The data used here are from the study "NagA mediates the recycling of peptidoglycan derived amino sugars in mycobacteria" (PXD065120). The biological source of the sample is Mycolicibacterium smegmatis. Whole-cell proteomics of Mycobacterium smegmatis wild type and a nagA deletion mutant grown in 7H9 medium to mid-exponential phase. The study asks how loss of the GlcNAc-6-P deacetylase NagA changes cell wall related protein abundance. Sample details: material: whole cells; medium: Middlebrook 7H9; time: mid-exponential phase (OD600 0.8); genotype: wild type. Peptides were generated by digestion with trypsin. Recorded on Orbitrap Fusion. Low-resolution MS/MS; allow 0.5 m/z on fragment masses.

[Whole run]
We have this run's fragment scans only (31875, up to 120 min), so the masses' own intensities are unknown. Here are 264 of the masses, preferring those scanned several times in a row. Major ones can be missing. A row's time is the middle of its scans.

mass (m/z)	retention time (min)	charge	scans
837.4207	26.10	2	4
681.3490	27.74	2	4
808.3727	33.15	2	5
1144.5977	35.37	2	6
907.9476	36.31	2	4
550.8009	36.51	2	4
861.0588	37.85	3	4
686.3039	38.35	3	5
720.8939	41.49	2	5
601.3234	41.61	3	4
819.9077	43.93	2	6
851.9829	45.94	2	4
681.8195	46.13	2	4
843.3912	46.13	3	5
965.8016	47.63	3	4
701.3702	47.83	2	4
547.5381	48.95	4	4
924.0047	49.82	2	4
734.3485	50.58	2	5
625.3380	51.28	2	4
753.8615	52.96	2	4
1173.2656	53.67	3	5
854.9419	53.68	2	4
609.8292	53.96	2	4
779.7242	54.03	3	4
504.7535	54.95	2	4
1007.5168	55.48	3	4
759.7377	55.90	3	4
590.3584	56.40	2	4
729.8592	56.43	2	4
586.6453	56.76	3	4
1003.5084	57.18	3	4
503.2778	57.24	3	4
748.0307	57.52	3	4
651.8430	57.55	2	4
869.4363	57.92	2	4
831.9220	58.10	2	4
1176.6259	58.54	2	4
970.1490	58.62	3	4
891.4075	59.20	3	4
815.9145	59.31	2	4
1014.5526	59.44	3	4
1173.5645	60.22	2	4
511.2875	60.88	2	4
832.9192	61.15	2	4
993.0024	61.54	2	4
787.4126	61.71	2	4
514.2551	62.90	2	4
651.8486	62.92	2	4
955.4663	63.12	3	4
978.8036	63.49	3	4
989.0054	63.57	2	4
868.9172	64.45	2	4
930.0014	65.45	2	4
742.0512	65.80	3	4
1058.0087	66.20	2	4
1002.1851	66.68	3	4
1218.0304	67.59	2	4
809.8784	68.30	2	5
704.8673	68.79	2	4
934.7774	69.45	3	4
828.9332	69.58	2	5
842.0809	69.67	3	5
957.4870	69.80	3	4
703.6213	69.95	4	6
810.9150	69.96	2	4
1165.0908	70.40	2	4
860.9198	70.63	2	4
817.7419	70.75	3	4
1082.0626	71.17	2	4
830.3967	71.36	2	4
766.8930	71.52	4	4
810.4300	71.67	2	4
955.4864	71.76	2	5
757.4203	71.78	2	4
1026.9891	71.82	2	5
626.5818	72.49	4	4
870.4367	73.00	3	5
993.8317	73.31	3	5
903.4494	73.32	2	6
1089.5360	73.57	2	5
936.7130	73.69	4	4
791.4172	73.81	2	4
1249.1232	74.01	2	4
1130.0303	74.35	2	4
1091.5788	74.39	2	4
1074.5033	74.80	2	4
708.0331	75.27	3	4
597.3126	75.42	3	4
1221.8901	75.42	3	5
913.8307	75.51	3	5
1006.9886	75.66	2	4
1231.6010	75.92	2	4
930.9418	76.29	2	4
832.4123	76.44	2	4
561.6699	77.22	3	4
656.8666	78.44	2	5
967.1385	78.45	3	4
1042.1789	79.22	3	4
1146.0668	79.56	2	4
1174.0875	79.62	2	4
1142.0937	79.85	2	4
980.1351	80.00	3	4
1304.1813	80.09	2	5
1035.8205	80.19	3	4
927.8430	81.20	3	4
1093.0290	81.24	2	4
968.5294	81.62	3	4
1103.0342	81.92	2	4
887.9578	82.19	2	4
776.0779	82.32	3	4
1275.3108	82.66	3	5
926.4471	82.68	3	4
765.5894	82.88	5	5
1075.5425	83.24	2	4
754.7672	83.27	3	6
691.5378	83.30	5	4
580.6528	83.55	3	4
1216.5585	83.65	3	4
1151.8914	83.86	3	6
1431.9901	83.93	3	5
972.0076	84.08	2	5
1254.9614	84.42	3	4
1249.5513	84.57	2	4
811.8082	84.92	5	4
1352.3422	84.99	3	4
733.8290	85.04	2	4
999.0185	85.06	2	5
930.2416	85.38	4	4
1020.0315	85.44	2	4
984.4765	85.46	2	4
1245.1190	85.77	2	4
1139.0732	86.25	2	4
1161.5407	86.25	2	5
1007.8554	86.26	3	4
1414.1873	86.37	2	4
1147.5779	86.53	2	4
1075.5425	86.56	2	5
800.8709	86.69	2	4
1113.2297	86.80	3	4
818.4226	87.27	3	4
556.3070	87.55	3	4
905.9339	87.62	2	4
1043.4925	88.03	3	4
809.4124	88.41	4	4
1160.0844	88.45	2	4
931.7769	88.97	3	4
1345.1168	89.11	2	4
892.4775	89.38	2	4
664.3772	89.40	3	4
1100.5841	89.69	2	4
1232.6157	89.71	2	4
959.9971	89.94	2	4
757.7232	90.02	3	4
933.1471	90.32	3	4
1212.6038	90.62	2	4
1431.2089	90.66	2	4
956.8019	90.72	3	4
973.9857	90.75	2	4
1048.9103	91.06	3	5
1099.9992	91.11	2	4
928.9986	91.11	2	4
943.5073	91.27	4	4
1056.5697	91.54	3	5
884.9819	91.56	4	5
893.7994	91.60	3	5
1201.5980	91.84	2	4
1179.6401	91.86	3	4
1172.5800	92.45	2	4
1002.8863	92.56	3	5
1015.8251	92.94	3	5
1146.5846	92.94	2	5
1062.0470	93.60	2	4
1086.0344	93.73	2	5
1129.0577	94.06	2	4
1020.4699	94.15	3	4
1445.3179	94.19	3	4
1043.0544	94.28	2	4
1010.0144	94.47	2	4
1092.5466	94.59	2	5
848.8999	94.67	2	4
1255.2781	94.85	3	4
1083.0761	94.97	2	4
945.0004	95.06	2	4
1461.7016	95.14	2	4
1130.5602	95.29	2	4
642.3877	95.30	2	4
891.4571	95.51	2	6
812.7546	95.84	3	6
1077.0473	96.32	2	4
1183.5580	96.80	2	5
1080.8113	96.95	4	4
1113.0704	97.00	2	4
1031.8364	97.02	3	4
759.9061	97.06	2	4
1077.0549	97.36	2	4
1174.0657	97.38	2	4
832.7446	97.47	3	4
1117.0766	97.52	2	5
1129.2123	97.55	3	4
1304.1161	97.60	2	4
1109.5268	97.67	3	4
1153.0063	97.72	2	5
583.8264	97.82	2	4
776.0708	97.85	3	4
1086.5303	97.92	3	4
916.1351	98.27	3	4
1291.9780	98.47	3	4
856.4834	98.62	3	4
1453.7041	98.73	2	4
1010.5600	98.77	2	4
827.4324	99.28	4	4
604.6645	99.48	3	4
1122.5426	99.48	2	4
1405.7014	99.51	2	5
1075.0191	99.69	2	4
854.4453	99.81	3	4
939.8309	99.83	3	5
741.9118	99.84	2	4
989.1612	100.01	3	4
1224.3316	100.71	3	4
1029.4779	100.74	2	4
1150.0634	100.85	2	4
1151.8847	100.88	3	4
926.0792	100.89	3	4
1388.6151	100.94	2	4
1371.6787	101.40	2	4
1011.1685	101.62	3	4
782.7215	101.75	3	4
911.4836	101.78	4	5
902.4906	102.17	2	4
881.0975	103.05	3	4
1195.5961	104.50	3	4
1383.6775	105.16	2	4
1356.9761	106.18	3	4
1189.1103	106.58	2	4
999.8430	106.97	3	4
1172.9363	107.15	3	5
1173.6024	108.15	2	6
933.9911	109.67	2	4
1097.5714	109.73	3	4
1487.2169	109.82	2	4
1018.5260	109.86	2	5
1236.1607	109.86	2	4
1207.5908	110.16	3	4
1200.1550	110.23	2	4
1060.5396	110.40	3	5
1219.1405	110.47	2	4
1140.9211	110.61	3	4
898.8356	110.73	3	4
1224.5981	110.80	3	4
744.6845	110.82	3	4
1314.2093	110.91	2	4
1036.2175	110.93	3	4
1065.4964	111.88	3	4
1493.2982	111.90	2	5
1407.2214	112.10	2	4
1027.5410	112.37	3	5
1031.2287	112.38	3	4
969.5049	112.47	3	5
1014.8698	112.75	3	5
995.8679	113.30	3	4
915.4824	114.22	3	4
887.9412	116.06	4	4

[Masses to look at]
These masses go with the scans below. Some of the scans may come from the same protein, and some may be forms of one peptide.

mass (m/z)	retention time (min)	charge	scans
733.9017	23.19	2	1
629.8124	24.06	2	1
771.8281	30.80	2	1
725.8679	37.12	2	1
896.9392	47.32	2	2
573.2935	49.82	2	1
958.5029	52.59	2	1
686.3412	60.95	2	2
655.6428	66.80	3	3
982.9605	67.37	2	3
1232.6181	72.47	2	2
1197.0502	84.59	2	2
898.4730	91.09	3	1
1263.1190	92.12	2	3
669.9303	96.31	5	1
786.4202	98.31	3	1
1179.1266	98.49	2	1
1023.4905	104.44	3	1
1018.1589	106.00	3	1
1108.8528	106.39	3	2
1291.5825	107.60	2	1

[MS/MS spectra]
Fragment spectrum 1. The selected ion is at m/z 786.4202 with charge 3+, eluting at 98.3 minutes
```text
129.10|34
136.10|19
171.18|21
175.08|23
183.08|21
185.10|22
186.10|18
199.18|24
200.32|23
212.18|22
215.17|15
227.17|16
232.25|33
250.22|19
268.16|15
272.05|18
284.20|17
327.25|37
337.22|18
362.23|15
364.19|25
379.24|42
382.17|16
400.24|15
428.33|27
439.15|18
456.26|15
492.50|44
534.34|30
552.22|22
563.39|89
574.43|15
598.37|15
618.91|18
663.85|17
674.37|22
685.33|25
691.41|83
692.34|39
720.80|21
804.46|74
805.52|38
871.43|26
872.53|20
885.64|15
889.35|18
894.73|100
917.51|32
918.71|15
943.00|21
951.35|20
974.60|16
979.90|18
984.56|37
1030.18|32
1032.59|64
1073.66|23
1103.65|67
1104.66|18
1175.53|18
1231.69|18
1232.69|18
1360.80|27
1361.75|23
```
Peptide call: GGPSTGLPTKTEQADLLQALFGR
Assignment confidence: 0.99
Peak assignments: y1 175.08; y2 232.25; y3 379.24; y4 492.50; y5 563.39; y6 691.41; y7 804.46; y8 917.51; y9 1032.59; y10 1103.65; y11 1231.69; y12 1360.80; y16(2+) 894.73; y17(2+) 951.35; y18(2+) 979.90; y19(2+) 1030.18; y20(2+) 1073.66; b3 212.18; b5 400.24; b15(2+) 720.80; y2-NH3 215.17; y3-NH3 362.23; y6-NH3 674.37; y16-H2O(2+) 885.64; b5-H2O 382.17; b6-H2O 439.15; b13-H2O(2+) 618.91; b7-H2O or y10(2+) 552.22; y6+i 692.34; y7+i 805.52; y8+i 918.71; y10+i 1104.66; y12+i 1361.75

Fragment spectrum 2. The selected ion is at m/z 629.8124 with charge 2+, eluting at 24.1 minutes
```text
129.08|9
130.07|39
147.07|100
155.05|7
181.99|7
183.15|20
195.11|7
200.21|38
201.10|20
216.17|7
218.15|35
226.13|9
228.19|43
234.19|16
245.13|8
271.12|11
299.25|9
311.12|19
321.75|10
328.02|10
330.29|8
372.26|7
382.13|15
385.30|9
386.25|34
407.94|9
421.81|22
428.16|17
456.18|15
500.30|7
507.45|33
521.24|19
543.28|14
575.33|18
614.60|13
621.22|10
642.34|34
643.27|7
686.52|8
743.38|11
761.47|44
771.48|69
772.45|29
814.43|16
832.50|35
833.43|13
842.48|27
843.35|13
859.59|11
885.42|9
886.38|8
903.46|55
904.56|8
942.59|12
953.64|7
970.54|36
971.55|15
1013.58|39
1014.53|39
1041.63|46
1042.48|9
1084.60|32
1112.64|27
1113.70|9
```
Peptide call: GAVQAAGEFGHSK
Assignment confidence: 0.99
Peak assignments: y1 147.07; y2 234.19; y4 428.16; y5 575.33; y7 761.47; y8 832.50; y9 903.46; b2 129.08; b3 228.19; y2-H2O 216.17; y7-H2O 743.38; y7-H2O(2+) 372.26; a3 200.21; b9-NH3 or y8-H2O 814.43; b12 or y11-H2O 1112.64; y8+i 833.43; y9+i 904.56

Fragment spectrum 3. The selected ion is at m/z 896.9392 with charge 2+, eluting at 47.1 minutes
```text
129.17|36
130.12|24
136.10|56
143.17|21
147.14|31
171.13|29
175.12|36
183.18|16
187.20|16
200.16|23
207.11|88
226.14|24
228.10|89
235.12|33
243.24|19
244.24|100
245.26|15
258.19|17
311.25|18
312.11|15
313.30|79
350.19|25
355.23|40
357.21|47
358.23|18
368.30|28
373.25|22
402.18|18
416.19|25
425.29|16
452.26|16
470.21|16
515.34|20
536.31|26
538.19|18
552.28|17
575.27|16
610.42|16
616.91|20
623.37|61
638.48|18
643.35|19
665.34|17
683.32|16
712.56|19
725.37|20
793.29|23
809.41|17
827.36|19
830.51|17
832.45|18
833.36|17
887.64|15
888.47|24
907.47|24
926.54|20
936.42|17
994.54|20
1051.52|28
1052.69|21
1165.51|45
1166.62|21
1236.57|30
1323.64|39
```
Peptide call: IGGLESANGSGNISYEPK
Assignment confidence: 0.98
Peak assignments: y1 147.14; y2 244.24; y3 373.25; y4 536.31; y5 623.37; y8 907.47; y9 994.54; y10 1051.52; y11 1165.51; y12 1236.57; y13 1323.64; b2 171.13; b3 228.10; b5 470.21; y1-H2O 129.17; y2-H2O 226.14; y3-H2O 355.23; y7-H2O 832.45; b5-H2O 452.26; b7-H2O 610.42; b8-NH3 725.37; b11-NH3 926.54; a2 143.17; a3 200.16; Imm-Y 136.10; y10+i 1052.69; y11+i 1166.62

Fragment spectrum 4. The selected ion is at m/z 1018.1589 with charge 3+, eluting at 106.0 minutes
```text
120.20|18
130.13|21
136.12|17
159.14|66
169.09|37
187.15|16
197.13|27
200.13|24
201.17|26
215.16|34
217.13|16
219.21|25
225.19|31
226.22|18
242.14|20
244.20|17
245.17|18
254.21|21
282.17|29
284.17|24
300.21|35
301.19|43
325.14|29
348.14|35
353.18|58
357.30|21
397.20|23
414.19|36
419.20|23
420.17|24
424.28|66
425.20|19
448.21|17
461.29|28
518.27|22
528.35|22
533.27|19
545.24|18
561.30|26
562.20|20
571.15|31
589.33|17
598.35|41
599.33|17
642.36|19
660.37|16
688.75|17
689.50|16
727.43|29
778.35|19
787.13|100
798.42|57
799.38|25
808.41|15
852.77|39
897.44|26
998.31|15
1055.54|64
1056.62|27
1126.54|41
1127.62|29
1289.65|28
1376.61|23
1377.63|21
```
Peptide call: ELGAAFAEFGGWLMPVSYAGTVAEHNATR
Assignment confidence: 0.99
Peak assignments: y4 461.29; y5 598.35; y6 727.43; y7 798.42; y8 897.44; y10 1055.54; y10(2+) 528.35; y11 1126.54; y12 1289.65; y13 1376.61; y15(2+) 787.13; y16(2+) 852.77; b3 300.21; b6 589.33; b7 660.37; b2-H2O 225.19; b3-H2O 282.17; b4-H2O 353.18; b5-H2O 424.28; b7-H2O 642.36; a2 215.16; a6 561.30; Imm-F 120.20; Imm-Y 136.12; Imm-W 159.14; b5-H2O+i 425.20; y5+i 599.33; y7+i 799.38; y10+i 1056.62; y11+i 1127.62; y13+i 1377.63

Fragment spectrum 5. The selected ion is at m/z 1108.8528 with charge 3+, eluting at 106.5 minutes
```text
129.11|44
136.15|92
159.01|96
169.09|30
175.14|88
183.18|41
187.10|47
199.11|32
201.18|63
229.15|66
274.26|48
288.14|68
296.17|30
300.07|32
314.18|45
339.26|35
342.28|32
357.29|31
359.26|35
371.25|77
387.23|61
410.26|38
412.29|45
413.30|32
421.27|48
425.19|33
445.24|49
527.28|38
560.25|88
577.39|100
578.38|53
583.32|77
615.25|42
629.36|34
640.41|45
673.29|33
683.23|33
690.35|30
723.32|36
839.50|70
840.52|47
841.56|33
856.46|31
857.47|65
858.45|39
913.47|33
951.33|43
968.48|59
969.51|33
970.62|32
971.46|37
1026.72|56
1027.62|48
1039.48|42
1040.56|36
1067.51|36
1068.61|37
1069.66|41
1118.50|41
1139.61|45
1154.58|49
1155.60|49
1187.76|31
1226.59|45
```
Peptide call: SAEVLDKLGLPTDMDYMGYADAEFDGVFVR
Assignment confidence: 0.99
Peak assignments: y1 175.14; y2 274.26; y3 421.27; y5 577.39; y7 839.50; y8 968.48; y9 1039.48; y10 1154.58; b2 159.01; b3 288.14; b4 387.23; b6 615.25; b8 856.46; b9 913.47; Imm-Y 136.15; y7+i 840.52; y8+i 969.51; y9+i 1040.56

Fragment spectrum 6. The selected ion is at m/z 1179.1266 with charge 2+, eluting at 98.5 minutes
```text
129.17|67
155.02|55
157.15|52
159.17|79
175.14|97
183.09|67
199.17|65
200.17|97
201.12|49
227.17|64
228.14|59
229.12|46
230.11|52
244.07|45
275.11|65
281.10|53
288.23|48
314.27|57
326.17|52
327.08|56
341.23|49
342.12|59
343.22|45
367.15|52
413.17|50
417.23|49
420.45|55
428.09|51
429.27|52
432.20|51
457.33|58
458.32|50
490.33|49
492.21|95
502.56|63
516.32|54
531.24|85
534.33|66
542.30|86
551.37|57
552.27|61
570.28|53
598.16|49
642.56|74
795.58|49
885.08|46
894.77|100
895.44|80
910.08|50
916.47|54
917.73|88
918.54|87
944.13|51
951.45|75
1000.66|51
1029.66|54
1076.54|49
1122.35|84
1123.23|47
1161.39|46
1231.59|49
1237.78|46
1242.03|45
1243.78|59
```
Same neutral mass as scan 1, at another charge and at about the same time. The peaks in common include scan 1's y1, y4, y8, y11 and y16(2+).
Peptide call: GGPSTGLPTKTEQADLLQALFGR
Assignment confidence: 0.90
Peak assignments: y1 175.14; y4 492.21; y8 917.73; y11 1231.59; y14(2+) 795.58; y16(2+) 894.77; y21(2+) 1122.35; b6 457.33; b7 570.28; y1-H2O 157.15

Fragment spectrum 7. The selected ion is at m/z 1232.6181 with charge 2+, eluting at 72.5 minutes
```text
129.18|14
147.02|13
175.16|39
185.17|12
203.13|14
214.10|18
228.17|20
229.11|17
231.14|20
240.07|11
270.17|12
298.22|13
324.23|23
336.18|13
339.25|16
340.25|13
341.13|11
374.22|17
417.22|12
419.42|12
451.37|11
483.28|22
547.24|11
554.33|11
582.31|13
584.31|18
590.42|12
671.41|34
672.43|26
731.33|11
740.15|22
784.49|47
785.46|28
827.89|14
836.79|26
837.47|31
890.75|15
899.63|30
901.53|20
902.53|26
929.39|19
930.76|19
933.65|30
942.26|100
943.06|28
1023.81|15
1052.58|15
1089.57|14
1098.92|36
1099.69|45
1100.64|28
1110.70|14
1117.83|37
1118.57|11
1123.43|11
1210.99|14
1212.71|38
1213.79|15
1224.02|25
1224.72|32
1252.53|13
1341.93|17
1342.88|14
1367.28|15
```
Peptide call: TEMGYPLHGHELSLDISPLQAR
Assignment confidence: 0.99
Peak assignments: y1 175.16; y3 374.22; y5 584.31; y6 671.41; y7 784.49; y8 899.63; y10 1099.69; y11 1212.71; y13(2+) 740.15; y17(2+) 942.26; y18(2+) 1023.81; y20(2+) 1117.83; b2 231.14; b5 582.31; b8 929.39; b10 1123.43; b11 1252.53; y2-H2O 228.17; a2 203.13; a5 554.33; a8 901.53; y7+i 785.46; y10+i 1100.64; y11+i 1213.79

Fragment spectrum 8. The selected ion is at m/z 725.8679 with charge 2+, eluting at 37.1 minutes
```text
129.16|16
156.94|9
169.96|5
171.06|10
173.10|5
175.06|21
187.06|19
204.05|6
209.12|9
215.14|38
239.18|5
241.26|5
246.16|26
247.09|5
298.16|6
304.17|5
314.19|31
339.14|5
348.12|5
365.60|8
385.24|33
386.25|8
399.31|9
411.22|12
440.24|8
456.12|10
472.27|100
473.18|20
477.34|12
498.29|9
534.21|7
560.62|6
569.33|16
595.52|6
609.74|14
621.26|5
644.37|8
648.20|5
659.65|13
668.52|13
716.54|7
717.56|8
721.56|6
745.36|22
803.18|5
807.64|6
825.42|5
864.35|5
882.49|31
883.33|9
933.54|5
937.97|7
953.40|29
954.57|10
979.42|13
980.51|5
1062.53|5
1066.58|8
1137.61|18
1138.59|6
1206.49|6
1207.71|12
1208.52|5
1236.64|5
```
Peptide call: DVVALAHTGDPEAR
Assignment confidence: 0.99
Peak assignments: y1 175.06; y2 246.16; y4 472.27; y6 644.37; y7 745.36; y8 882.49; y9 953.40; y9(2+) 477.34; y10 1066.58; y11 1137.61; y12 1236.64; y13(2+) 668.52; b2 215.14; b3 314.19; b4 385.24; b5 498.29; b6 569.33; b10 979.42; a2 187.06; b4+i 386.25; y4+i 473.18; y8+i 883.33; y9+i 954.57; b10+i 980.51; y11+i 1138.59

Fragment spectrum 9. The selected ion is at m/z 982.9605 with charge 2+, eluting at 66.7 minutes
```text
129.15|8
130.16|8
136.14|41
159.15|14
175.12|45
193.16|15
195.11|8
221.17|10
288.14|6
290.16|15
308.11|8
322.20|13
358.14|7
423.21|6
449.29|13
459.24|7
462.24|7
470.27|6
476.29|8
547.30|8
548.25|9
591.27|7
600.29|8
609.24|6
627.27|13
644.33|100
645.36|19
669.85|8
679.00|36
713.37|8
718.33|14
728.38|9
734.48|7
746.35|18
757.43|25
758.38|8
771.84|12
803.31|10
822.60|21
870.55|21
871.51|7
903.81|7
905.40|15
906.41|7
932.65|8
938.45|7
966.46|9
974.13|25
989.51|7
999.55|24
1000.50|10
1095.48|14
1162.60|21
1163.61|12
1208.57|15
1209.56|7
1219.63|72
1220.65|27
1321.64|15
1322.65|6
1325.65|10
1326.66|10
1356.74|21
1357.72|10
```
Peptide call: TGYTGEHGYELLPAWDR
Assignment confidence: 0.99
Peak assignments: y1 175.12; y2 290.16; y3 476.29; y4 547.30; y5 644.33; y6 757.43; y7 870.55; y8 999.55; y9 1162.60; y10 1219.63; y11 1356.74; y11(2+) 679.00; y13(2+) 771.84; y14(2+) 822.60; y16(2+) 932.65; b3 322.20; b4 423.21; b6 609.24; b7 746.35; b8 803.31; b9 966.46; b10 1095.48; b10(2+) 548.25; b11 1208.57; b12 1321.64; y3-NH3 459.24; y5-NH3 627.27; y11-H2O(2+) 669.85; y12-H2O(2+) 734.48; b5-H2O 462.24; b6-H2O 591.27; b7-H2O 728.38; a7 718.33; a9 938.45; prec-H2O(2+) 974.13; Imm-Y 136.14; y5+i 645.36; y6+i 758.38; y7+i 871.51; y8+i 1000.50; y9+i 1163.61; b11+i 1209.56; y10+i 1220.65; b12+i 1322.65; y11+i 1357.72

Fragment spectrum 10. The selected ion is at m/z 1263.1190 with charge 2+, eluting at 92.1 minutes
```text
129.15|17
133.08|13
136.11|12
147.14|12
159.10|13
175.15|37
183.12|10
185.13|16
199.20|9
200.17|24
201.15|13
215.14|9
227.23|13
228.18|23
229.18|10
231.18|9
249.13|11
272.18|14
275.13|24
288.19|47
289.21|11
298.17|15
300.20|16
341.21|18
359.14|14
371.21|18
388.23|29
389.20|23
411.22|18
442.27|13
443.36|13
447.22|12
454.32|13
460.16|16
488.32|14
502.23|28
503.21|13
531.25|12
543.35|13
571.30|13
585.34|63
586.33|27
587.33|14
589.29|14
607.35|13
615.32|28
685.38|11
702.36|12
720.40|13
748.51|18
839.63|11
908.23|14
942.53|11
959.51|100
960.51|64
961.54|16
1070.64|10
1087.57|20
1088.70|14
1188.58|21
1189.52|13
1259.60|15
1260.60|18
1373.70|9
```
Peptide call: FTSEAALFGNDLATQPNYPAEIR
Assignment confidence: 0.99
Peak assignments: y1 175.15; y2 288.19; y4 488.32; y5 585.34; y6 748.51; y8 959.51; y9 1087.57; y10 1188.58; y11 1259.60; b2 249.13; b6 607.35; b7 720.40; y8-NH3 942.53; b2-H2O 231.18; b4-H2O 447.22; b6-H2O 589.29; b7-H2O 702.36; Imm-Y 136.11; y5+i 586.33; y8+i 960.51; y9+i 1088.70; y10+i 1189.52

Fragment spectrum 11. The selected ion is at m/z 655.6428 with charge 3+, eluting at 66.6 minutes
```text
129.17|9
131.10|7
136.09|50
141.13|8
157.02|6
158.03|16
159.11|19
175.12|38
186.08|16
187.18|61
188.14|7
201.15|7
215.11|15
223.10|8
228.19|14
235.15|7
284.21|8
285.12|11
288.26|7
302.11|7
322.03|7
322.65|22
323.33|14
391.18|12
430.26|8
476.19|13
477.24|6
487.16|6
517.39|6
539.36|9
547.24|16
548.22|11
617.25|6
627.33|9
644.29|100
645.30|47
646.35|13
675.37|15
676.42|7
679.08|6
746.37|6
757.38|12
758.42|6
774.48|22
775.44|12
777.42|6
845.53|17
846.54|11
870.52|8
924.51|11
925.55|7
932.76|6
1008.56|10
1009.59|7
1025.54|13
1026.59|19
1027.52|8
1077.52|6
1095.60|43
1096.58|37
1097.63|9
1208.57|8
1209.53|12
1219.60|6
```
The same neutral mass as scan 9, at another charge and at about the same time. Recurring here: that scan's y1, y3, y4, y5, y6, y7, y10 and y11(2+).
Peptide call: TGYTGEHGYELLPAWDR
Assignment confidence: 0.99
Peak assignments: y1 175.12; y3 476.19; y4 547.24; y5 644.29; y5(2+) 322.65; y6 757.38; y7 870.52; y10 1219.60; y11(2+) 679.08; b3 322.03; b7 746.37; b10 1095.60; b11 1208.57; y1-H2O 157.02; y1-NH3 158.03; y5-NH3 627.33; b2-H2O 141.13; b10-H2O(2+) 539.36; a2 131.10; Imm-Y 136.09; y5+i 645.30; y6+i 758.42; b10+i 1096.58

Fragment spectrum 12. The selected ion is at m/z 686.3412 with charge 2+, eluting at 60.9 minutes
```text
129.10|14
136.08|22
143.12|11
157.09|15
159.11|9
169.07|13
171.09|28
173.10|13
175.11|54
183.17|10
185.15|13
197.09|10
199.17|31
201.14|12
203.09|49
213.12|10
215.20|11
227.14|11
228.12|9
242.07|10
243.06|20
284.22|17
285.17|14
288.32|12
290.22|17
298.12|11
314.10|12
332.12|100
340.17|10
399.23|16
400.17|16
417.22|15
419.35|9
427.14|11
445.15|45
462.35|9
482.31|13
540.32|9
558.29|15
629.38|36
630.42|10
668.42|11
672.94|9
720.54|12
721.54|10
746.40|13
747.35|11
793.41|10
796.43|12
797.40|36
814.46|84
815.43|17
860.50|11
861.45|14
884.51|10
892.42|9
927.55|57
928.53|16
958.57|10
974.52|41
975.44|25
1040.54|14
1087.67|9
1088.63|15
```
Peptide call: SDELLQGPLEDR
Assignment confidence: 0.99
Peak assignments: y2 290.22; y3 419.35; y5 629.38; y7 814.46; y8 927.55; y9 1040.54; b2 203.09; b3 332.12; b4 445.15; b5 558.29; y1-H2O 157.09; y7-H2O 796.43; y7-NH3 797.40; b2-H2O 185.15; b3-H2O 314.10; b4-H2O 427.14; b5-H2O 540.32; a4 417.22; y1 or a2 175.11; b6-H2O or y6-H2O 668.42; y5+i 630.42; y7+i 815.43; y8+i 928.53

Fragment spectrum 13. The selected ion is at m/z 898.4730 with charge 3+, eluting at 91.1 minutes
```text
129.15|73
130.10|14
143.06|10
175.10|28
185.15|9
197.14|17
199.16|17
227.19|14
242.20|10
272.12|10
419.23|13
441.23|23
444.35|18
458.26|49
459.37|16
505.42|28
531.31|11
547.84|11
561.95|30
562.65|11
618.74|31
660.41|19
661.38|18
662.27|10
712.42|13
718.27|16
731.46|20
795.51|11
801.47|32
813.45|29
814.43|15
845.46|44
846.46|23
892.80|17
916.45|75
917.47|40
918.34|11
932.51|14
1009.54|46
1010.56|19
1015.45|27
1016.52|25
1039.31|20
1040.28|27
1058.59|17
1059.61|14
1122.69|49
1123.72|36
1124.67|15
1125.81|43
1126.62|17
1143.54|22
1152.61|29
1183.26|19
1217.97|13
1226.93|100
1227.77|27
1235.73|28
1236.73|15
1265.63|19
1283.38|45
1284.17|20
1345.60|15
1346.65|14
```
Peptide call: IAINYHTPVIILSDGAVANGSEPWR
Assignment confidence: 0.99
Peak assignments: y1 175.10; y3 458.26; y6 731.46; y7 845.46; y8 916.45; y9 1015.45; y11 1143.54; y13 1345.60; b2 185.15; b6 712.42; b7 813.45; b9 1009.54; b9(2+) 505.42; b10 1122.69; b10(2+) 561.95; b11 1235.73; b11(2+) 618.74; y3-NH3 441.23; b15-H2O(2+) or b7-H2O 795.51; y3+i 459.37; b7+i 814.43; y7+i 846.46; y8+i 917.47; b10+i 1123.72; b11+i 1236.73; y13+i 1346.65

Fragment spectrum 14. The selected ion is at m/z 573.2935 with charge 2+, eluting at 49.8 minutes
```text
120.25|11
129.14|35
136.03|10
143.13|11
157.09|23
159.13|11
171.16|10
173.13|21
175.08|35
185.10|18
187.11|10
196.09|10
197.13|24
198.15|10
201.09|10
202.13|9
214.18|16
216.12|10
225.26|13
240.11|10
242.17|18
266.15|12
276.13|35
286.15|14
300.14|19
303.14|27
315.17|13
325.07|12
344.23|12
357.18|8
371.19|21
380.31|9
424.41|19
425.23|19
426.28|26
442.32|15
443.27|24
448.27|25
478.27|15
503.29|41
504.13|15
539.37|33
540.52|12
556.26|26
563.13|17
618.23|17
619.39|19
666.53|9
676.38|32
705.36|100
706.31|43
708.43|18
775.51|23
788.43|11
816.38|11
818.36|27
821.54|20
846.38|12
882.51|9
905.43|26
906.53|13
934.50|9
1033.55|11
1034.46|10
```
Peptide call: ADLAVLDGDTR
Assignment confidence: 0.90
Peak assignments: y1 175.08; y2 276.13; y4 448.27; y5 563.13; y6 676.38; y7 775.51; y8 846.38; b2 187.11; b3 300.14; b4 371.19; y1-H2O 157.09; a2 159.13

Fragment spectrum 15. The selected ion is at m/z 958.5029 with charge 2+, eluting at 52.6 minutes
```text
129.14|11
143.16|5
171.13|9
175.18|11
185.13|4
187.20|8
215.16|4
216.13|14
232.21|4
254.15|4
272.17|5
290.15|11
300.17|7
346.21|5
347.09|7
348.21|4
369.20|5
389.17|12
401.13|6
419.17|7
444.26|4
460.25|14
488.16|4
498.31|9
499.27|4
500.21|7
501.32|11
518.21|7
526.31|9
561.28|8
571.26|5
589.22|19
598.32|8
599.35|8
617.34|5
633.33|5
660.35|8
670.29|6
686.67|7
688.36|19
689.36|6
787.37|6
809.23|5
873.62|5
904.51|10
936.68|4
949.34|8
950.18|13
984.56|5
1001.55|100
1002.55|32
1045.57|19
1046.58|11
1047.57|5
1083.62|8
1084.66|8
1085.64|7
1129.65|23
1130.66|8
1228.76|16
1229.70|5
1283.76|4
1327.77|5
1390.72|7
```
Peptide call: AVEC[Carbamidomethyl]EVVKPPFVTPSTR
Assignment confidence: 0.99
Peak assignments: y1 175.18; y6 660.35; y8 904.51; y9 1001.55; y9(2+) 501.32; y10 1129.65; y11 1228.76; y12 1327.77; y15(2+) 873.62; b2 171.13; b3 300.17; b5 589.22; b6 688.36; b7 787.37; y3-NH3 346.21; b5-H2O 571.26; b6-H2O 670.29; a2 143.16; a3 272.17; b4 or y4 460.25; b6+i 689.36; y9+i 1002.55; y10+i 1130.66; y11+i 1229.70

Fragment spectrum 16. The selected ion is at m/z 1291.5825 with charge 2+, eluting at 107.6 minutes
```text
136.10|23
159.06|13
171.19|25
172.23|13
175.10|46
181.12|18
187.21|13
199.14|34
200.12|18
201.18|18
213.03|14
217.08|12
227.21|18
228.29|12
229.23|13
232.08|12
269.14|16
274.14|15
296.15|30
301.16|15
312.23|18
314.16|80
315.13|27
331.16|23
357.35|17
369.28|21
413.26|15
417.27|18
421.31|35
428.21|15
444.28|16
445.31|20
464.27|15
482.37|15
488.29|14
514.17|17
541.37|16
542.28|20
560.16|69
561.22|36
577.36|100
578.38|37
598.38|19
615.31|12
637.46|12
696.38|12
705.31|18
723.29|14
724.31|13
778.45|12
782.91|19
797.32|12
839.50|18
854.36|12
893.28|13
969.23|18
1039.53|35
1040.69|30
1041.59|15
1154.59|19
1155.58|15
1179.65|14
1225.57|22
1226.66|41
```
Relative to scan 5, this peptide measures about 742.39 Da lighter. The peaks in common include that scan's y1, y2, y3, y5, y7, y9 and y10. Shifted by that mass: scan 5's b9 to 171.19 (b2 here).
Peptide call: LGLPTDMDYMGYADAEFDGVFVR
Assignment confidence: 0.99
Peak assignments: y1 175.10; y2 274.14; y3 421.31; y5 577.36; y7 839.50; y9 1039.53; y10 1154.59; y11 1225.57; b2 171.19; b5 482.37; b5-H2O 464.27; Imm-Y 136.10; y5+i 578.38; y10+i 1155.58

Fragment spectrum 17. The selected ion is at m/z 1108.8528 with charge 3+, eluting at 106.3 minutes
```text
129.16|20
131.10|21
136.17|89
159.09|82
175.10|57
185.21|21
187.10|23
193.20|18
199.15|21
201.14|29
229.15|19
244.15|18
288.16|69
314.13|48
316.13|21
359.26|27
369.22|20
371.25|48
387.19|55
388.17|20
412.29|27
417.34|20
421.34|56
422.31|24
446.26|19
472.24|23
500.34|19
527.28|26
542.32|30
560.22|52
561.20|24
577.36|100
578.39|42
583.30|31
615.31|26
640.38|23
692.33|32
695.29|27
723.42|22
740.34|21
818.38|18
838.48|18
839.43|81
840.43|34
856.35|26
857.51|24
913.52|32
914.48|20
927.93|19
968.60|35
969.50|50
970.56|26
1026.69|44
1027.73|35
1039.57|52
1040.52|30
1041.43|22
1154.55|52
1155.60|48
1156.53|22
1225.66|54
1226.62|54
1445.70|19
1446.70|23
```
The same precursor as scan 5 and at about the same time. Recurring here: that scan's b9, y1, y3, y5, y7, y8, y9 and y10.
Peptide call: SAEVLDKLGLPTDMDYMGYADAEFDGVFVR
Assignment confidence: 0.99
Peak assignments: y1 175.10; y3 421.34; y5 577.36; y6 692.33; y7 839.43; y8 968.60; y9 1039.57; y10 1154.55; y11 1225.66; y13 1445.70; y13(2+) 723.42; y16(2+) 927.93; b2 159.09; b3 288.16; b4 387.19; b5 500.34; b6 615.31; b8 856.35; b9 913.52; b10 1026.69; b4-H2O 369.22; b8-H2O 838.48; a2 131.10; Imm-Y 136.17; b4+i 388.17; y5+i 578.39; y7+i 840.43; b9+i 914.48; b10+i 1027.73; y9+i 1040.52; y10+i 1155.60

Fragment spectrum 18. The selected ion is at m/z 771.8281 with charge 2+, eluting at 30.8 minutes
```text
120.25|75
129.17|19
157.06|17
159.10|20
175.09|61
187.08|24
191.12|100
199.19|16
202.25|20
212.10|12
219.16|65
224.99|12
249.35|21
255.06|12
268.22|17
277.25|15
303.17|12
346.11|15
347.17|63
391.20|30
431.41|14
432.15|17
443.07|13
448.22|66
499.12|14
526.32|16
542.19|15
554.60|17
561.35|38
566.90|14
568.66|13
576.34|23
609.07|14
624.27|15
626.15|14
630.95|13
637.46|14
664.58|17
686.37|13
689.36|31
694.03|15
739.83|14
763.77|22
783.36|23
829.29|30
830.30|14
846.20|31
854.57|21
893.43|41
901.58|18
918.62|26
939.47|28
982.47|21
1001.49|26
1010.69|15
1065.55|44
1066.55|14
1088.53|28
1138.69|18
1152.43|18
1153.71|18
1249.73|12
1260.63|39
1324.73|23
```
Peptide call: FAGDSGDGM[Oxidation]QLTGDR
Assignment confidence: 0.99
Peak assignments: y1 175.09; y3 347.17; y4 448.22; y5 561.35; y6 689.36; y8 893.43; y10 1065.55; y11 1152.43; b2 219.16; b4 391.20; b10 982.47; y1-H2O 157.06; a2 191.12; y10+i 1066.55

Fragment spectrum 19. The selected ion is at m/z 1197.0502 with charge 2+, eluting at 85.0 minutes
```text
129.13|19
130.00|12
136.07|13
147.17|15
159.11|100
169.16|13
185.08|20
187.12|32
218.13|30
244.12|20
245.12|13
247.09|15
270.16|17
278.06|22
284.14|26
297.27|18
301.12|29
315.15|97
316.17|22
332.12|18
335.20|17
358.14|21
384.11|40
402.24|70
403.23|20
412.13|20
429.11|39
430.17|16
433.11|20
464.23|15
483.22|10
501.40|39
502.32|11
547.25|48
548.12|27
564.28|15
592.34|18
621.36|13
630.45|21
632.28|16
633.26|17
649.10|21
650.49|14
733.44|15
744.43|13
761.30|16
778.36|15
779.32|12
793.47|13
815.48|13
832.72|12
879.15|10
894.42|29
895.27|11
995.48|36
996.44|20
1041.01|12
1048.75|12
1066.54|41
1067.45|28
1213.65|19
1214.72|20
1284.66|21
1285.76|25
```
Peptide call: AGWNYGETTEAFATTYEVSPAK
Assignment confidence: 0.99
Peak assignments: y1 147.17; y2 218.13; y4 402.24; y5 501.40; y6 630.45; y7 793.47; y8 894.42; y9 995.48; y10 1066.54; y11 1213.65; y12 1284.66; b4 429.11; b5 592.34; b7 778.36; b4-NH3 412.13; b6-NH3 632.28; b7-NH3 761.30; a5 564.28; a6 621.36; b2 or y1-H2O 129.13; y3-H2O or b3-H2O 297.27; y3 or b3 315.15; Imm-Y 136.07; Imm-W 159.11; y4+i 403.23; b4+i 430.17; y5+i 502.32; y8+i 895.27; y9+i 996.44; y10+i 1067.45

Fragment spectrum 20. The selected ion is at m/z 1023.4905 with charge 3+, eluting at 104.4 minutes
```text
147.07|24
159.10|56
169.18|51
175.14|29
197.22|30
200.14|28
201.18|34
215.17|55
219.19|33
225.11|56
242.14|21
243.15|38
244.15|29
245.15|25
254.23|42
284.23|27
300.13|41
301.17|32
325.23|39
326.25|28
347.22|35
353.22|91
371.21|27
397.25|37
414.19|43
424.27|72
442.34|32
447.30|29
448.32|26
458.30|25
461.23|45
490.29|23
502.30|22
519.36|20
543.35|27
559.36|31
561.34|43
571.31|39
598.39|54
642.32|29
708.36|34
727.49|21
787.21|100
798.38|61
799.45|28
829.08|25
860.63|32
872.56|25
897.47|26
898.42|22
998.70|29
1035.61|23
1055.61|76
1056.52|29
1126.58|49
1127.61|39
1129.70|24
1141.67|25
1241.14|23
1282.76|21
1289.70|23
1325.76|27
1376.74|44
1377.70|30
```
Against scan 4, the neutral mass is about 15.99 Da heavier. The peaks in common include that scan's y6, y7, y8, y10, y11, y12, y13 and y15(2+). Moved by the same mass, divided by the ion's charge: scan 4's y16(2+) to 860.63.
Peptide call: ELGAAFAEFGGWLM[Oxidation]PVSYAGTVAEHNATR
Assignment confidence: 0.99
Peak assignments: y1 175.14; y3 347.22; y4 461.23; y5 598.39; y6 727.49; y7 798.38; y8 897.47; y10 1055.61; y11 1126.58; y12 1289.70; y13 1376.74; y15(2+) 787.21; y16(2+) 860.63; b2 243.15; b3 300.13; b4 371.21; b5 442.34; b2-H2O 225.11; b4-H2O 353.22; b5-H2O 424.27; b6-H2O 571.31; b7-H2O 642.32; a2 215.17; b19-H2O(2+) or y9 998.70; Imm-W 159.10; y7+i 799.45; y10+i 1056.52; y11+i 1127.61; y13+i 1377.70

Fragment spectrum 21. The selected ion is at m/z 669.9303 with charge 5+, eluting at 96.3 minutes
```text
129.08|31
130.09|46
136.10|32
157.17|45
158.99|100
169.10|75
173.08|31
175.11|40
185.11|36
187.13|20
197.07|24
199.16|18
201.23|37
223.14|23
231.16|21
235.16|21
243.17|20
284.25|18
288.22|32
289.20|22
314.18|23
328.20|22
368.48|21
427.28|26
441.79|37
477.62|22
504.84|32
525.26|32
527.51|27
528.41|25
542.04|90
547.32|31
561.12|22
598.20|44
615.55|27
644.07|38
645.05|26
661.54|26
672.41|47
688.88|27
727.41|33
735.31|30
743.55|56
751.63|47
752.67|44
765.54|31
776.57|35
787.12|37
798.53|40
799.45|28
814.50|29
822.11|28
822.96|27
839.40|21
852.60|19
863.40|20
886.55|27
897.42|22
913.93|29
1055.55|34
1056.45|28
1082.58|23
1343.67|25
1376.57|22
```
Compared with scan 4, the neutral mass is about 293.16 Da heavier. The peaks in common include scan 4's y5, y6, y8, y10, y13, y15(2+) and y16(2+).
Peptide call: HRELGAAFAEFGGWLMPVSYAGTVAEHNATR
Assignment confidence: 0.99
Peak assignments: y1 175.11; y4(2+) 231.16; y5 598.20; y6 727.41; y8 897.42; y10 1055.55; y13 1376.57; y13(2+) 688.88; y15(2+) 787.12; y15(3+) 525.26; y16(2+) 852.60; b7 735.31; b7(2+) 368.48; b8(2+) 441.79; b9(2+) 477.62; b10 1082.58; b10(2+) 542.04; b11(2+) 615.55; b12(2+) 644.07; b13 1343.67; b13(2+) 672.41; b14(2+) 765.54; b15(2+) 822.11; y1-H2O 157.17; y7 or y22(3+) 798.53; Imm-Y 136.10; Imm-W 158.99; y10+i 1056.45

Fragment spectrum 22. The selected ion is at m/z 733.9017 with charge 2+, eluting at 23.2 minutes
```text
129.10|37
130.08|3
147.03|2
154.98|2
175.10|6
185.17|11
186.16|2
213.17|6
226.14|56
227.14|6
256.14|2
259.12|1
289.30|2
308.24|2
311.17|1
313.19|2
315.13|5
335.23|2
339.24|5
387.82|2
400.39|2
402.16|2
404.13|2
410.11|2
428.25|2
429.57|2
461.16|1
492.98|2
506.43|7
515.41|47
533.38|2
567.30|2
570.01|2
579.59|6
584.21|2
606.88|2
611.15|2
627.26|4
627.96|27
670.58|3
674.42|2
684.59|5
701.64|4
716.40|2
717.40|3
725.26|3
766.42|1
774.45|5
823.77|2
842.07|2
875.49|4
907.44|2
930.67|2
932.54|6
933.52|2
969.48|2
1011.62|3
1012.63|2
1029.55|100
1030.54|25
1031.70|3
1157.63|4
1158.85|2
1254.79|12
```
Peptide call: VLPKPGTGPSEQTR
Assignment confidence: 0.99
Peak assignments: y1 175.10; y3 404.13; y6 717.40; y7 774.45; y7(2+) 387.82; y8 875.49; y9 932.54; y10 1029.55; y10(2+) 515.41; y11 1157.63; y11(2+) 579.59; y12 1254.79; y12(2+) 627.96; y13(2+) 684.59; b2 213.17; y10-H2O 1011.62; a2 185.17; y9+i 933.52; y10+i 1030.54

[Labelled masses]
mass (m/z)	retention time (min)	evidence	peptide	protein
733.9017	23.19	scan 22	VLPKPGTGPSEQTR	Saccharopine dehydrogenase (A0R157)
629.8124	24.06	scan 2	GAVQAAGEFGHSK	NagC regulator (A0QP91)
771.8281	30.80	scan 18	FAGDSGDGM[Oxidation]QLTGDR	Pyruvate synthase (A0R171)
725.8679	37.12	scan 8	DVVALAHTGDPEAR	NagC regulator (A0QP91)
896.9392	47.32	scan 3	IGGLESANGSGNISYEPK	Pyruvate synthase (A0R171)
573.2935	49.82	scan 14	ADLAVLDGDTR	gcvT
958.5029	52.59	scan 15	AVEC[Carbamidomethyl]EVVKPPFVTPSTR	gcvT
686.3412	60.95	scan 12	SDELLQGPLEDR	gcvT
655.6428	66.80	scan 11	TGYTGEHGYELLPAWDR	gcvT
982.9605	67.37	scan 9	TGYTGEHGYELLPAWDR	gcvT
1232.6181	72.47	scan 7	TEMGYPLHGHELSLDISPLQAR	gcvT
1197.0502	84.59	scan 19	AGWNYGETTEAFATTYEVSPAK	Pyruvate synthase (A0R171)
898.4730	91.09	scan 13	IAINYHTPVIILSDGAVANGSEPWR	Pyruvate synthase (A0R171)
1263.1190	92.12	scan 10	FTSEAALFGNDLATQPNYPAEIR	Pyruvate synthase (A0R171)
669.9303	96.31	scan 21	HRELGAAFAEFGGWLMPVSYAGTVAEHNATR	gcvT
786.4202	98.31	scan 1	GGPSTGLPTKTEQADLLQALFGR	Pyruvate synthase (A0R171)
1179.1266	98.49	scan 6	GGPSTGLPTKTEQADLLQALFGR	Pyruvate synthase (A0R171)
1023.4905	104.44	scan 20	ELGAAFAEFGGWLM[Oxidation]PVSYAGTVAEHNATR	gcvT
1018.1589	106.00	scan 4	ELGAAFAEFGGWLMPVSYAGTVAEHNATR	gcvT
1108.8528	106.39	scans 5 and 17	SAEVLDKLGLPTDMDYMGYADAEFDGVFVR	gcvT
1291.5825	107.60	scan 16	LGLPTDMDYMGYADAEFDGVFVR	gcvT

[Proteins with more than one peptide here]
- Scans 1, 3, 6, 10, 13, 18 and 19: 6 peptides of Pyruvate synthase (MSMEG_4646, A0R171). These scans cover residues 23-60, 214-235, 349-371, 398-422 and 469-486 of its 651 residues.
- Scans 2 and 8: 2 peptides of NagC regulator (MSMEG_0316, A0QP91). These scans cover residues 232-244 and 286-299 of its 395 residues.
- Scans 4, 5, 7, 9, 11, 12, 14, 15, 16, 17, 20 and 21: 9 peptides of Aminomethyltransferase (gcvT, I7GD70). These scans cover residues 2-44, 154-183, 187-203, 233-254, 297-307 and 349-365 of its 365 residues.